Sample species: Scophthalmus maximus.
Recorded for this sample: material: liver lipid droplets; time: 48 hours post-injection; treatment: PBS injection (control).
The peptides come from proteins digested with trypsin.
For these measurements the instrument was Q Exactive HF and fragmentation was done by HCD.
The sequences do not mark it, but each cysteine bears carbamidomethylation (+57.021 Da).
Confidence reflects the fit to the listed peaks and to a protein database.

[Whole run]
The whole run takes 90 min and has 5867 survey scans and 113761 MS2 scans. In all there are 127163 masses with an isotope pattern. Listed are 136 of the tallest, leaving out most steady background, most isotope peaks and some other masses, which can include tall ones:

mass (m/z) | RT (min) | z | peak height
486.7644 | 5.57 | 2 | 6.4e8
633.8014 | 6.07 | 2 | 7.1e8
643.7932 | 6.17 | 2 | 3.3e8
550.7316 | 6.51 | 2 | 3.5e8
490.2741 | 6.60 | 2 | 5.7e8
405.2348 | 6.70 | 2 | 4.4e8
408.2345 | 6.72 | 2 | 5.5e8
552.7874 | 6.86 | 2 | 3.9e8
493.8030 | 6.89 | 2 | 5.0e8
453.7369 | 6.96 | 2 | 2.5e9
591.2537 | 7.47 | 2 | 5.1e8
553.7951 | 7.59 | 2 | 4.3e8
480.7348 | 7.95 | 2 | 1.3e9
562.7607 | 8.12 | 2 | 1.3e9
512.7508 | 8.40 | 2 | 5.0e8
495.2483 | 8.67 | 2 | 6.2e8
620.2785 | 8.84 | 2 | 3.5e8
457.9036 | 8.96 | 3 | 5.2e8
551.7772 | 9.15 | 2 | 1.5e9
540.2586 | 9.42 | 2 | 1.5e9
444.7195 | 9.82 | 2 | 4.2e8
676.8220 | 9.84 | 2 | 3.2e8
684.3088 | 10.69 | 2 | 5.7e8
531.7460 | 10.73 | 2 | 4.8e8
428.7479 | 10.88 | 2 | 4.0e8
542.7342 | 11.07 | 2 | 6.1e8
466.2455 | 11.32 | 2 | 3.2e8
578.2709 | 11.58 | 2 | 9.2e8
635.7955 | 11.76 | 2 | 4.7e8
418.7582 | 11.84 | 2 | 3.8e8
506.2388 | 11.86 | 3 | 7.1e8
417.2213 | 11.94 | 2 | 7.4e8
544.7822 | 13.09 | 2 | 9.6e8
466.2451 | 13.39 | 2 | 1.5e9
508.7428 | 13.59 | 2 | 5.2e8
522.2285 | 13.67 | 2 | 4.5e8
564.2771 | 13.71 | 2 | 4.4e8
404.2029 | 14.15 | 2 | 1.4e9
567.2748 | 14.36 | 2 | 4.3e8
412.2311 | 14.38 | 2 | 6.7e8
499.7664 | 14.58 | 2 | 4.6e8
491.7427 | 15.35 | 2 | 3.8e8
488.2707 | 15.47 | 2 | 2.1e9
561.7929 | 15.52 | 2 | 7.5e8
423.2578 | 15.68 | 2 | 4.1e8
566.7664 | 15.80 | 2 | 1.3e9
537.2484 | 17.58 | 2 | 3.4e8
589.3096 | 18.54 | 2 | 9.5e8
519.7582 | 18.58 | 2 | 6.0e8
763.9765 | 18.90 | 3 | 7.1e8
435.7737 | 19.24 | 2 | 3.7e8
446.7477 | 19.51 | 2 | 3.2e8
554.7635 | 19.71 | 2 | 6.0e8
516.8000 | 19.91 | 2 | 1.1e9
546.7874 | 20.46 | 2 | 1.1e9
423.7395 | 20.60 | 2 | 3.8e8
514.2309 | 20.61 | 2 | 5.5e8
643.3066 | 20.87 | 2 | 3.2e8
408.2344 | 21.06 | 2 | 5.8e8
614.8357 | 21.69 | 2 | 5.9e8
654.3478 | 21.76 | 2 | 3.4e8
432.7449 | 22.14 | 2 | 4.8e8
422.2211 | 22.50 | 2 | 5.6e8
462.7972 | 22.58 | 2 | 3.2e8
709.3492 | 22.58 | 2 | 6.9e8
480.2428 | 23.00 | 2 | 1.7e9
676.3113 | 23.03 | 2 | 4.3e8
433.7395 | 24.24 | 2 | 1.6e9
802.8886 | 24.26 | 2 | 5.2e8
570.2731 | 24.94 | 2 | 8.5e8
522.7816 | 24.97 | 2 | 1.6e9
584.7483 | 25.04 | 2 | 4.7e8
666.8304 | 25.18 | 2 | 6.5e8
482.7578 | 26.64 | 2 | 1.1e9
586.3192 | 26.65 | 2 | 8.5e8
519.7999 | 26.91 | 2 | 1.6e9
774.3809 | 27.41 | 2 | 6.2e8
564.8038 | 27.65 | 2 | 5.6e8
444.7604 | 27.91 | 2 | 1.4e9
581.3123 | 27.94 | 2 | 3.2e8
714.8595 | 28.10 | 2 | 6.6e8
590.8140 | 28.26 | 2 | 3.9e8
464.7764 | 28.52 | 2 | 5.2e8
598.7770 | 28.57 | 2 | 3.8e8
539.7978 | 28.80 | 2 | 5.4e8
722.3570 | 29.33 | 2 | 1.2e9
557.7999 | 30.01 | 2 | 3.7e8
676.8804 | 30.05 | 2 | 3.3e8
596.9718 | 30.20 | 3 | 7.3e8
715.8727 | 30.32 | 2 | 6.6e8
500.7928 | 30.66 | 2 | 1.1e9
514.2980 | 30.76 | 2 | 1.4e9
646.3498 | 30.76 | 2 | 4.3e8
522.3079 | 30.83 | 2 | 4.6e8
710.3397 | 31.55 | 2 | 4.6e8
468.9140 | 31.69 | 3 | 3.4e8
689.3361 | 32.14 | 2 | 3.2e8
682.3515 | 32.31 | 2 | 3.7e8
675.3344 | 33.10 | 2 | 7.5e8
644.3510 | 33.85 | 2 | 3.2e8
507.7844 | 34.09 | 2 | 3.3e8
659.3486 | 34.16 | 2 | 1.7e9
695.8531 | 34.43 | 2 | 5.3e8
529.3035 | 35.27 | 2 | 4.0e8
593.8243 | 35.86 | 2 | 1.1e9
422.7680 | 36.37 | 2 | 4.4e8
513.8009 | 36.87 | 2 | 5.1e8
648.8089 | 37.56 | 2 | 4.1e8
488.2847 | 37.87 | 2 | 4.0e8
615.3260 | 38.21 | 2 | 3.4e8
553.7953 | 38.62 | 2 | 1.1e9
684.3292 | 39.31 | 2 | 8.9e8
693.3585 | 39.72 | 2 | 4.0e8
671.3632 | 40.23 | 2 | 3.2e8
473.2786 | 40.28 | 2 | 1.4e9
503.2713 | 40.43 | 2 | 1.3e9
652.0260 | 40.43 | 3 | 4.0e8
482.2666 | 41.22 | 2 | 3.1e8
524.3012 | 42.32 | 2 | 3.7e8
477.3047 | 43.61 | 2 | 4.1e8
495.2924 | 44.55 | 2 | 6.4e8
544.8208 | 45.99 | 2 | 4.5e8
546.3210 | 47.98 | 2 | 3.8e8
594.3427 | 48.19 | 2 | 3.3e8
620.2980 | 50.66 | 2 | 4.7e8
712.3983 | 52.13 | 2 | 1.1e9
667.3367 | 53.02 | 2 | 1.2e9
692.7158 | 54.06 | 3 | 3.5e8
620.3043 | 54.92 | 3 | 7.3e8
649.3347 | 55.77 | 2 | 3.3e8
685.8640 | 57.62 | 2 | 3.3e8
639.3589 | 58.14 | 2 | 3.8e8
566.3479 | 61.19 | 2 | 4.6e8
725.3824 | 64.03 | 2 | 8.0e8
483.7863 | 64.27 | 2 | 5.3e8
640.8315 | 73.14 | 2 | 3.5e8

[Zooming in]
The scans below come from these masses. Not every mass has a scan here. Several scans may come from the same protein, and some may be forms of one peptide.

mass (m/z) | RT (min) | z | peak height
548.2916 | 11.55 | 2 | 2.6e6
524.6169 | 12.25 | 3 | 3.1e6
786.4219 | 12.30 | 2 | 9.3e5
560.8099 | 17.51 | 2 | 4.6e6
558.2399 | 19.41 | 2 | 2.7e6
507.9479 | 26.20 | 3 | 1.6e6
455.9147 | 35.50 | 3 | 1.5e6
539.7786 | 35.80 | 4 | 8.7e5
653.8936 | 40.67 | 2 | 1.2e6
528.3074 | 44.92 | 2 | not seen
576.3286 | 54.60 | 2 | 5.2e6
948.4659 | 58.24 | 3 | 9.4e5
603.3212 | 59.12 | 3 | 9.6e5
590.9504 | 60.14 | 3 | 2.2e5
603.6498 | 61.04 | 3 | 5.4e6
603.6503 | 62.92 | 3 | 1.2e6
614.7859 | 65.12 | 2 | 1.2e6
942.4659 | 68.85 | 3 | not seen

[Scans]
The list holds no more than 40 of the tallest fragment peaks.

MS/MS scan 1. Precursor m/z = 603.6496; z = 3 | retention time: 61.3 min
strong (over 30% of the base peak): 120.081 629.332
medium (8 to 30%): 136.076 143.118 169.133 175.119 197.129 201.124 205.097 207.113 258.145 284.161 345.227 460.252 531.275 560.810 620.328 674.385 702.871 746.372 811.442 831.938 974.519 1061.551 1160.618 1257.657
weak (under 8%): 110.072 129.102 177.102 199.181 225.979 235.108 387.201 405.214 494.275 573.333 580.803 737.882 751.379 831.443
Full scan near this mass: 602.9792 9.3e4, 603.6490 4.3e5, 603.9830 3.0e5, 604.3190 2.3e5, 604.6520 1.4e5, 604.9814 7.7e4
Identified fragments: 175.119 -> y1+; 345.227 -> y3+; 460.252 -> y4+; 573.333 -> y5+; 674.385 -> y6+; 811.442 -> y7+; 974.519 -> y8+; 1061.551 -> y9+; 531.275 -> y9++; 1160.618 -> y10+; 580.803 -> y10++; 1257.657 -> y11+; 629.332 -> y11++; 702.871 -> y12++; 746.372 -> y13++; 831.443 -> y15++; 205.097 -> b2+; 405.214 -> b4+; 620.328 -> y11-H2O++; 737.882 -> y13-NH3++; 387.201 -> b4-H2O+; 177.102 -> a2+; 169.133 -> PV-CO internal; 197.129 -> PV internal; 201.124 -> IS internal; 207.113 -> SF-CO internal; 235.108 -> SF internal; 258.145 -> GIS internal; 284.161 -> PVS internal; 110.072 -> imm H; 120.081 -> imm F; 136.076 -> imm Y; 831.938 -> y15++ 13C
Call: FGISFPVSYHTLN(deam)GIR [very strong]
From: Succinate dehydrogenase cytochrome b560 subunit, mitochondrial (sdhc, A0A2U9BI56)

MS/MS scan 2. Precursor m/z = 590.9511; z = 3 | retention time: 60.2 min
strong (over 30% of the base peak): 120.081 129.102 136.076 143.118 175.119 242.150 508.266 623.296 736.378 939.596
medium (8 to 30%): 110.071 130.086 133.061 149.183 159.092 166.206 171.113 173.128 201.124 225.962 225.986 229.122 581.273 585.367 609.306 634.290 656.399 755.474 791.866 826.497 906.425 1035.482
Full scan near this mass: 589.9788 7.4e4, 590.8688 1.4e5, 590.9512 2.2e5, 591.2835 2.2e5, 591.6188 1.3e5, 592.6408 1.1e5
Identified fragments: 175.119 -> y1+; 508.266 -> y3+; 623.296 -> y4+; 736.378 -> y5+; 171.113 -> b2+; 906.425 -> b8+; 1035.482 -> b9+; 791.866 -> y12-H2O++; 143.118 -> a2+; 120.081 -> imm F; 159.092 -> imm W
Call: GLEDKSEFELDFWR [strong]
From: Carboxypeptidase A1 (LOC118315225, A0A8D3BL24)

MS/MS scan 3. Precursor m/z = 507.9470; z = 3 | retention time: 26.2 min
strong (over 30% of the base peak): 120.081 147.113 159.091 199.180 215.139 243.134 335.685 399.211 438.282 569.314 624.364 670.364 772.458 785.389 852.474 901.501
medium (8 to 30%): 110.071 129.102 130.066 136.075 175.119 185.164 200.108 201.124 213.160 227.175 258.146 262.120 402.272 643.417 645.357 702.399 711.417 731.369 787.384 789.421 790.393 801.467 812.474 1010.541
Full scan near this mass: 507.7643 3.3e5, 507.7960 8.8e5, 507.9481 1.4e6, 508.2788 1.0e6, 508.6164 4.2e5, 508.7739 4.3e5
Identified fragments: 175.119 -> y1+; 399.211 -> y3+; 200.108 -> y3++; 569.314 -> y5+; 670.364 -> y6+; 335.685 -> y6++; 785.389 -> y7+; 438.282 -> b4+; 624.364 -> b5+; 852.474 -> b7+; 1010.541 -> b9+; 110.071 -> imm H; 159.091 -> imm W
Call: RPAIWIDTGIHSR [very strong]
From: Carboxypeptidase A1 (LOC118315225, A0A8D3BL24)
Likely interfering peptide: LEEQLAALK/2 at m/z 507.80, with 147.113 -> y1+; 243.134 -> b2+; 402.272 -> y4+; 643.417 -> y6+; 772.458 -> y7+; 901.501 -> y8+

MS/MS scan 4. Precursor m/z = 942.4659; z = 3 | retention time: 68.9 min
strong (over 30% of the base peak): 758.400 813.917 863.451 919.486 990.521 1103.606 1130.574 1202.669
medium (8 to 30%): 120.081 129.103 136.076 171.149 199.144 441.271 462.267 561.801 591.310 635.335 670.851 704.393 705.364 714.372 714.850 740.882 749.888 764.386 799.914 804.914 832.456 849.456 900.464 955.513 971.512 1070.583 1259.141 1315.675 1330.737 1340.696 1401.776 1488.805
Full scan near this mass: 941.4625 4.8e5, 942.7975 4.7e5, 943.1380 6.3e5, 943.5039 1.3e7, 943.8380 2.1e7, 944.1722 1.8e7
Identified fragments: 900.464 -> y8+; 971.512 -> y9+; 1070.583 -> y10+; 129.103 -> y1-H2O+; 120.081 -> imm F; 136.076 -> imm Y
Call: YHTINEIYSFQDMLVAENPNLVSK [weak]
From: Carboxypeptidase A1 (LOC118315225, A0A8D3BL24), if the peptide is right

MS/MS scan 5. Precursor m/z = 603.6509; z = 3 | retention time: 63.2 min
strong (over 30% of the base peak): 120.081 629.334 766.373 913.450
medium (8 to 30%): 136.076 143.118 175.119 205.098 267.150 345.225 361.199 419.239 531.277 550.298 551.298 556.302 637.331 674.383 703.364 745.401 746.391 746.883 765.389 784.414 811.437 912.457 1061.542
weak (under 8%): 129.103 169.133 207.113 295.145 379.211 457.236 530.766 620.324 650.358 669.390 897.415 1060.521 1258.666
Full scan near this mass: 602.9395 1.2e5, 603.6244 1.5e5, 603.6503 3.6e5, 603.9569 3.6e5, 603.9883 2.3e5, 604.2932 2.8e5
Same precursor as scan 1, but 2 min later. Shared peaks include that scan's b2+, y1+, y3+, y6+, y7+, y9+, y9++ and y11++.
Identified fragments: 175.119 -> y1+; 345.225 -> y3+; 674.383 -> y6+; 811.437 -> y7+; 1061.542 -> y9+; 531.277 -> y9++; 629.334 -> y11++; 746.391 -> y13++; 205.098 -> b2+; 556.302 -> y5-NH3+; 620.324 -> y11-H2O++; 120.081 -> imm F; 136.076 -> imm Y
Call: FGISFPVSYHTLN(deam)GIR [strong]
From: Succinate dehydrogenase cytochrome b560 subunit, mitochondrial (sdhc, A0A2U9BI56)

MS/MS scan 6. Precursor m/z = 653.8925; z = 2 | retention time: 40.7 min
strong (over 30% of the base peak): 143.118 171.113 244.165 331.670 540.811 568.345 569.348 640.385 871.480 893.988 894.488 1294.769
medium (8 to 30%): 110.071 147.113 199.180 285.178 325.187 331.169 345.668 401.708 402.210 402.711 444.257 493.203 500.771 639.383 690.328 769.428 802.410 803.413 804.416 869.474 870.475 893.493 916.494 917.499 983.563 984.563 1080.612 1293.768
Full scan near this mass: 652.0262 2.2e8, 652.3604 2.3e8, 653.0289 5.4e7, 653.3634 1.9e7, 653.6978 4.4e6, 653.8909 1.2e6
Identified fragments: 444.257 -> y4+; 983.563 -> y9+; 1080.612 -> y10+; 540.811 -> y10++; 199.180 -> a2+; 984.563 -> y9+ 13C
Call: ILPANQIIPTAR [weak]
From: Carboxypeptidase A1 (LOC118315225, A0A8D3BL24), if the peptide is right

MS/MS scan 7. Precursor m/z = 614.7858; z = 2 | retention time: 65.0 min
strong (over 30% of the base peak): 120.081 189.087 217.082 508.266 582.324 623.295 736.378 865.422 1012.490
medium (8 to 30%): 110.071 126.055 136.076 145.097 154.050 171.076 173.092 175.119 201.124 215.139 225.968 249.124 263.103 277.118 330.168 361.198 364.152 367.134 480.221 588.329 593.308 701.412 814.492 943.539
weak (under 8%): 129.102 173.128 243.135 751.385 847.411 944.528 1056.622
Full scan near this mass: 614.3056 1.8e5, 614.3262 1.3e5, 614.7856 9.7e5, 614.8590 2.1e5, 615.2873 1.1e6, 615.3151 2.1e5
Against scan 2, the neutral mass is about 542.27 Da lighter. Shared peaks include that scan's y1+, y3+, y4+ and y5+. Moved by the same mass: that scan's b8+ to 364.152 (b3+ here).
Identified fragments: 175.119 -> y1+; 361.198 -> y2+; 508.266 -> y3+; 623.295 -> y4+; 736.378 -> y5+; 865.422 -> y6+; 1012.490 -> y7+; 217.082 -> b2+; 364.152 -> b3+; 847.411 -> y6-H2O+; 189.087 -> a2+; 215.139 -> EL-CO internal; 243.135 -> EL internal; 249.124 -> EF-CO internal; 263.103 -> DF internal; 277.118 -> EF internal; 120.081 -> imm F
Call: SEFELDFWR [very strong]
From: Carboxypeptidase A1 (LOC118315225, A0A8D3BL24)

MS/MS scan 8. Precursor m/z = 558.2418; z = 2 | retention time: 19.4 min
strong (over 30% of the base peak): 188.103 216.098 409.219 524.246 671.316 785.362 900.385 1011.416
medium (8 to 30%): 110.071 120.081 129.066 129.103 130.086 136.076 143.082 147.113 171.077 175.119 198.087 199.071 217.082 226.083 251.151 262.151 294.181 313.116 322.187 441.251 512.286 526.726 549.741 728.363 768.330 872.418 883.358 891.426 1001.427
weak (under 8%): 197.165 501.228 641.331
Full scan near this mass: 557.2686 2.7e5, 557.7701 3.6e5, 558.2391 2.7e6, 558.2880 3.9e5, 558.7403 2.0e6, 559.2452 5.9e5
Identified fragments: 175.119 -> y1+; 262.151 -> y2+; 409.219 -> y3+; 524.246 -> y4+; 671.316 -> y5+; 785.362 -> y6+; 900.385 -> y7+; 1001.427 -> y8+; 216.098 -> b2+; 768.330 -> y6-NH3+; 883.358 -> y7-NH3+; 198.087 -> b2-H2O+; 199.071 -> b2-NH3+; 313.116 -> b3-H2O+; 188.103 -> a2+; 217.082 -> TD internal; 120.081 -> imm F
Call: NTDNFDFSR [very strong]
From: Carboxypeptidase A1 (LOC118315225, A0A8D3BL24)

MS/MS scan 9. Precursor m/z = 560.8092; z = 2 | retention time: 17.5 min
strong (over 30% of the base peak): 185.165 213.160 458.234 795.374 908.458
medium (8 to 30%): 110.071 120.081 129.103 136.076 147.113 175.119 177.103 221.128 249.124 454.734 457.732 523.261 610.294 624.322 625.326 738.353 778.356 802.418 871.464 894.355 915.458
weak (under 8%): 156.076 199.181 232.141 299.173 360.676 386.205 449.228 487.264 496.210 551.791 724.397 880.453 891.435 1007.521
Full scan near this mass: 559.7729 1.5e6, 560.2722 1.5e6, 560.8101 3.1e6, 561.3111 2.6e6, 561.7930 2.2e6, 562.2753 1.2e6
Identified fragments: 175.119 -> y1+; 232.141 -> y2+; 523.261 -> y4+; 610.294 -> y5+; 738.353 -> y6+; 795.374 -> y7+; 908.458 -> y8+; 454.734 -> y8++; 1007.521 -> y9+; 213.160 -> b2+; 360.676 -> y6-H2O++; 891.435 -> y8-NH3+; 871.464 -> b8-H2O+; 185.165 -> a2+; 299.173 -> IGQ internal; 386.205 -> IGQS internal; 136.076 -> imm Y
Call: LVIGQSYQGR [very strong]
From: Carboxypeptidase A1 (LOC118315225, A0A8D3BL24)

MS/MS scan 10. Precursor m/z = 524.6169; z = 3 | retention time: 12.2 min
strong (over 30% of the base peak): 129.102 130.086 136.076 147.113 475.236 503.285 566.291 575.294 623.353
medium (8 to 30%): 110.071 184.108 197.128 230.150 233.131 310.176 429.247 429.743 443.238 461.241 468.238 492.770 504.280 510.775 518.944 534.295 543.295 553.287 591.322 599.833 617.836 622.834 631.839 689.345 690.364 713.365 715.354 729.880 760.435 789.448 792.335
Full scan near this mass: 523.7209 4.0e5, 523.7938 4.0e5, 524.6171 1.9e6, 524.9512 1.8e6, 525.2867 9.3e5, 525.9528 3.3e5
Identified fragments: 147.113 -> y1+; 310.176 -> y2+; 760.435 -> y6+; 429.247 -> y7++; 729.880 -> y12++; 715.354 -> b6+; 475.236 -> b8++; 575.294 -> b10++; 631.839 -> b11++; 713.365 -> b12++; 129.102 -> y1-H2O+; 130.086 -> y1-NH3+; 184.108 -> b3-NH3++; 566.291 -> b10-H2O++; 622.834 -> b11-H2O++; 503.285 -> prec-CH4SO+++; 518.944 -> prec-NH3+++; 110.071 -> imm H; 136.076 -> imm Y
Call: LNRPM(ox)SPHVTIYK [very strong]
From: Succinate dehydrogenase cytochrome b560 subunit, mitochondrial (sdhc, A0A2U9BI56)

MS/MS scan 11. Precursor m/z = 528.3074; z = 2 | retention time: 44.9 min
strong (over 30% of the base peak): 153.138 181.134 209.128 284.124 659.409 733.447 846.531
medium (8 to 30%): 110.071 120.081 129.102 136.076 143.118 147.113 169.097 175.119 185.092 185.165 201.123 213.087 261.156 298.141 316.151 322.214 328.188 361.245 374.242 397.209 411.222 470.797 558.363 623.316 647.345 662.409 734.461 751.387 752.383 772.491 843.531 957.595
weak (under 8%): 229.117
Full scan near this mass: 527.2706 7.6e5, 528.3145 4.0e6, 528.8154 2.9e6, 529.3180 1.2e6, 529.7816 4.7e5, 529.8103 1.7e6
Identified fragments: 147.113 -> y1+; 261.156 -> y2+; 374.242 -> y3+; 558.363 -> y5+; 659.409 -> y6+; 772.491 -> y7+; 843.531 -> y8+; 470.797 -> y9++; 213.087 -> b2+; 284.124 -> b3+; 397.209 -> b4+; 129.102 -> y1-H2O+; 185.092 -> a2+
Call: DPALTAILNK [very strong]
From: Carboxypeptidase A1 (LOC118315225, A0A8D3BL24)

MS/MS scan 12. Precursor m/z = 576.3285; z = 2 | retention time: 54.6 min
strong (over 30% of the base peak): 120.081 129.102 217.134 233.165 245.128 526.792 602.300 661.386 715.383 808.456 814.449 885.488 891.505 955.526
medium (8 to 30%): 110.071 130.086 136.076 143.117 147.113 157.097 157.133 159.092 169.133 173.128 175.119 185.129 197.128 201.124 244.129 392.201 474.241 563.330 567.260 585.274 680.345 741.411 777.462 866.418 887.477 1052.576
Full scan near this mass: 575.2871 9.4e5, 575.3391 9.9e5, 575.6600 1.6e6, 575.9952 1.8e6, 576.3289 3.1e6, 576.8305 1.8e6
Identified fragments: 147.113 -> y1+; 661.386 -> y6+; 808.456 -> y7+; 955.526 -> y8+; 1052.576 -> y9+; 526.792 -> y9++; 197.128 -> b2+; 129.102 -> y1-H2O+; 130.086 -> y1-NH3+; 169.133 -> a2+; 173.128 -> SL-CO internal; 201.124 -> SL internal; 217.134 -> PF-CO internal; 245.128 -> PF internal; 120.081 -> imm F
Call: VPFFSLQSVK [very strong]
From: Carboxypeptidase A1 (LOC118315225, A0A8D3BL24)

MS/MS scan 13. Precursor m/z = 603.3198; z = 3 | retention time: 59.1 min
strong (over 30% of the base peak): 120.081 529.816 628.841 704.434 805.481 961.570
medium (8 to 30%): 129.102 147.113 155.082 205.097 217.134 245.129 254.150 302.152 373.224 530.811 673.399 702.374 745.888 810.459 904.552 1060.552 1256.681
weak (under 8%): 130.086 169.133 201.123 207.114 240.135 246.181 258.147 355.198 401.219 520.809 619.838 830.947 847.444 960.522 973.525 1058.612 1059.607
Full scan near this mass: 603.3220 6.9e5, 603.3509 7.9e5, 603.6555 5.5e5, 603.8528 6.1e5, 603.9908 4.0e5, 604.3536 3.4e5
Against scan 1, the neutral mass is about 0.99 Da lighter. The peaks in common include scan 1's b2+. Shifted by that mass: that scan's y6+ to 673.399, y7+ to 810.459, y8+ to 973.525, y9+ to 1060.552, y11+ to 1256.681.
Identified fragments: 673.399 -> y6+; 810.459 -> y7+; 973.525 -> y8+; 1060.552 -> y9+; 1256.681 -> y11+; 628.841 -> y11++; 702.374 -> y12++; 745.888 -> y13++; 830.947 -> y15++; 205.097 -> b2+; 619.838 -> y11-H2O++; 240.135 -> GIS-H2O internal; 258.147 -> GIS internal; 120.081 -> imm F
Call: FGISFPVSYHTLNGIR [very strong]
From: Succinate dehydrogenase cytochrome b560 subunit, mitochondrial (sdhc, A0A2U9BI56)
Likely interfering peptide: FPGVTPTFLVK/2 at m/z 603.35, with 147.113 -> y1+; 245.129 -> b2+; 246.181 -> y2+; 302.152 -> b3+; 401.219 -> b4+; 704.434 -> y6+; 805.481 -> y7+; 904.552 -> y8+; 960.522 -> b9+; 961.570 -> y9+

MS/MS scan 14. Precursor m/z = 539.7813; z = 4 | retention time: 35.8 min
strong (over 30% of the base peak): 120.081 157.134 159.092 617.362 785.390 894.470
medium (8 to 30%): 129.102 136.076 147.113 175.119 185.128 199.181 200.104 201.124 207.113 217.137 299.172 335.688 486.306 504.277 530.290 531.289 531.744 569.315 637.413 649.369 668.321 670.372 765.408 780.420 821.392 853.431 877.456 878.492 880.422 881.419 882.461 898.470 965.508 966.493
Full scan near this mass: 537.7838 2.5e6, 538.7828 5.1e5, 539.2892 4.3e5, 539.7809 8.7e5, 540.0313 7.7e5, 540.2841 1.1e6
Relative to scan 3, the neutral mass is about 634.28 Da heavier. Recurring here: that scan's y1+, y5+, y6+, y6++ and y7+.
Identified fragments: 175.119 -> y1+; 569.315 -> y5+; 670.372 -> y6+; 335.688 -> y6++; 785.390 -> y7+; 898.470 -> y8+; 882.461 -> y16++; 207.113 -> a2+; 120.081 -> imm F; 159.092 -> imm W
Call: FSTGGANRPAIWIDTGIHSR [strong]
From: Carboxypeptidase A1 (LOC118315225, A0A8D3BL24)
Likely interfering peptide: LANYLETVR/2 at m/z 539.80, with 185.128 -> b2+; 299.172 -> b3+; 504.277 -> y4+; 617.362 -> y5+; 780.420 -> y6+; 894.470 -> y7+; 965.508 -> y8+

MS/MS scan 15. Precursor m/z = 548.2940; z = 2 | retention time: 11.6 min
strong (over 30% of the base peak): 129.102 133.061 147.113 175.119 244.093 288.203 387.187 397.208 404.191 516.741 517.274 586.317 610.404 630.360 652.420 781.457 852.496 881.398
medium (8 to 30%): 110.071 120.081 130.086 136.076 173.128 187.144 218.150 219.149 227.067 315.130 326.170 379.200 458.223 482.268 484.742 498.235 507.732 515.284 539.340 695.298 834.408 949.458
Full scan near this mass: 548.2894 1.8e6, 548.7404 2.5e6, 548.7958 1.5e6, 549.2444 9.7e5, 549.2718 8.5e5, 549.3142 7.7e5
Identified fragments: 147.113 -> y1+; 218.150 -> y2+; 652.420 -> y6+; 781.457 -> y7+; 852.496 -> y8+; 244.093 -> b2+; 315.130 -> b3+; 129.102 -> y1-H2O+; 130.086 -> y1-NH3+; 482.268 -> y9-NH3++; 227.067 -> b2-NH3+; 110.071 -> imm H
Call: DQAELHALAK [very strong]
From: Carboxypeptidase A1 (LOC118315225, A0A8D3BL24)

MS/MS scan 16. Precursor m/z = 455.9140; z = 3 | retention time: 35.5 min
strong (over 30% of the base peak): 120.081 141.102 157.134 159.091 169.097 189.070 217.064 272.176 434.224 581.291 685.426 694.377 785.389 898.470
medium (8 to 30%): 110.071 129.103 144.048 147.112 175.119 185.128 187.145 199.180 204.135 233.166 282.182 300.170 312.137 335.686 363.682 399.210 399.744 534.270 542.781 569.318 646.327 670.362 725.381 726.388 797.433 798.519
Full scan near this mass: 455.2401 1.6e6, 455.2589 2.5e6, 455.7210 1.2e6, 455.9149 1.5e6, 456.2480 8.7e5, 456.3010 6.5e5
Compared with scan 3, the neutral mass is about 156.10 Da lighter. Recurring here: that scan's y1+, y3+, y5+, y6+, y6++ and y7+. Moved by the same mass: scan 3's b4+ to 282.182 (b3+ here).
Identified fragments: 175.119 -> y1+; 399.210 -> y3+; 569.318 -> y5+; 670.362 -> y6+; 335.686 -> y6++; 785.389 -> y7+; 898.470 -> y8+; 542.781 -> y9++; 169.097 -> b2+; 282.182 -> b3+; 534.270 -> y9-NH3++; 141.102 -> a2+; 110.071 -> imm H; 159.091 -> imm W
Call: PAIWIDTGIHSR [very strong]
From: Carboxypeptidase A1 (LOC118315225, A0A8D3BL24)

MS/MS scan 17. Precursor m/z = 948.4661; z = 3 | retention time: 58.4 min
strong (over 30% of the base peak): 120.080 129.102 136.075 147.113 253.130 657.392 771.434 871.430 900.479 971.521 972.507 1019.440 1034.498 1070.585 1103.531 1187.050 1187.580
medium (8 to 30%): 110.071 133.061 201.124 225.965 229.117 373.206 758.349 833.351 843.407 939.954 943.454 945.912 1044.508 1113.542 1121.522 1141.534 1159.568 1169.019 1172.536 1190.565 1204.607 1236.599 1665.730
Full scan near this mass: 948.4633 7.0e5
Identified fragments: 147.113 -> y1+; 657.392 -> y6+; 771.434 -> y7+; 900.479 -> y8+; 971.521 -> y9+; 1070.585 -> y10+; 758.349 -> b6+; 871.430 -> b7+; 1034.498 -> b8+; 1121.522 -> b9+; 1141.534 -> b19++; 129.102 -> y1-H2O+; 1103.531 -> b9-H2O+; 110.071 -> imm H; 120.080 -> imm F; 136.075 -> imm Y
Call: YHTINEIYSFQDM(ox)LVAENPNLVSK at M+2 [strong]
From: Carboxypeptidase A1 (LOC118315225, A0A8D3BL24)

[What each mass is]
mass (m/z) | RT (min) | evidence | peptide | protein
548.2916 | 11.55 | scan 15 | DQAELHALAK | Carboxypeptidase A1 (A0A8D3BL24)
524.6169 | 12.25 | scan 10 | LNRPM(ox)SPHVTIYK | sdhc
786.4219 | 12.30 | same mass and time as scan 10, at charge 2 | LNRPM(ox)SPHVTIYK | sdhc
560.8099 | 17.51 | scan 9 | LVIGQSYQGR | Carboxypeptidase A1 (A0A8D3BL24)
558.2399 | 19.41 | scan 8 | NTDNFDFSR | Carboxypeptidase A1 (A0A8D3BL24)
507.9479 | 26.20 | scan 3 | RPAIWIDTGIHSR | Carboxypeptidase A1 (A0A8D3BL24)
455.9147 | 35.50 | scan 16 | PAIWIDTGIHSR | Carboxypeptidase A1 (A0A8D3BL24)
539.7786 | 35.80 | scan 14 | FSTGGANRPAIWIDTGIHSR | Carboxypeptidase A1 (A0A8D3BL24)
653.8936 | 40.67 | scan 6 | ILPANQIIPTAR (uncertain) | Carboxypeptidase A1 (A0A8D3BL24), if the peptide is right
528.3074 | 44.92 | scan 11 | DPALTAILNK | Carboxypeptidase A1 (A0A8D3BL24)
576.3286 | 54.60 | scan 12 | VPFFSLQSVK | Carboxypeptidase A1 (A0A8D3BL24)
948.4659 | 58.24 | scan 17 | YHTINEIYSFQDM(ox)LVAENPNLVSK at M+2 | Carboxypeptidase A1 (A0A8D3BL24)
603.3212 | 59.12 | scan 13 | FGISFPVSYHTLNGIR | sdhc
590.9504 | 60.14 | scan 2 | GLEDKSEFELDFWR | Carboxypeptidase A1 (A0A8D3BL24)
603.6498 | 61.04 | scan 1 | FGISFPVSYHTLN(deam)GIR | sdhc
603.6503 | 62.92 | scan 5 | FGISFPVSYHTLN(deam)GIR | sdhc
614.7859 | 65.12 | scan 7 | SEFELDFWR | Carboxypeptidase A1 (A0A8D3BL24)
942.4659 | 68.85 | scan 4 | YHTINEIYSFQDMLVAENPNLVSK (uncertain) | Carboxypeptidase A1 (A0A8D3BL24), if the peptide is right

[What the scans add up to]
- Scans 1, 5, 10 and 13: 2 peptides of Succinate dehydrogenase cytochrome b560 subunit, mitochondrial (sdhc, A0A2U9BI56). These scans cover residues 48-60 and 118-133 of its 169 residues.
- Scans 2, 3, 7, 8, 9, 11, 12, 14, 15, 16 and 17: 11 peptides of Carboxypeptidase A1 (LOC118315225, A0A8D3BL24). These scans cover residues 43-56, 69-78, 117-159, 166-185, 207-216 and 329-338 of its 423 residues. Scans 4 and 6 may belong here too.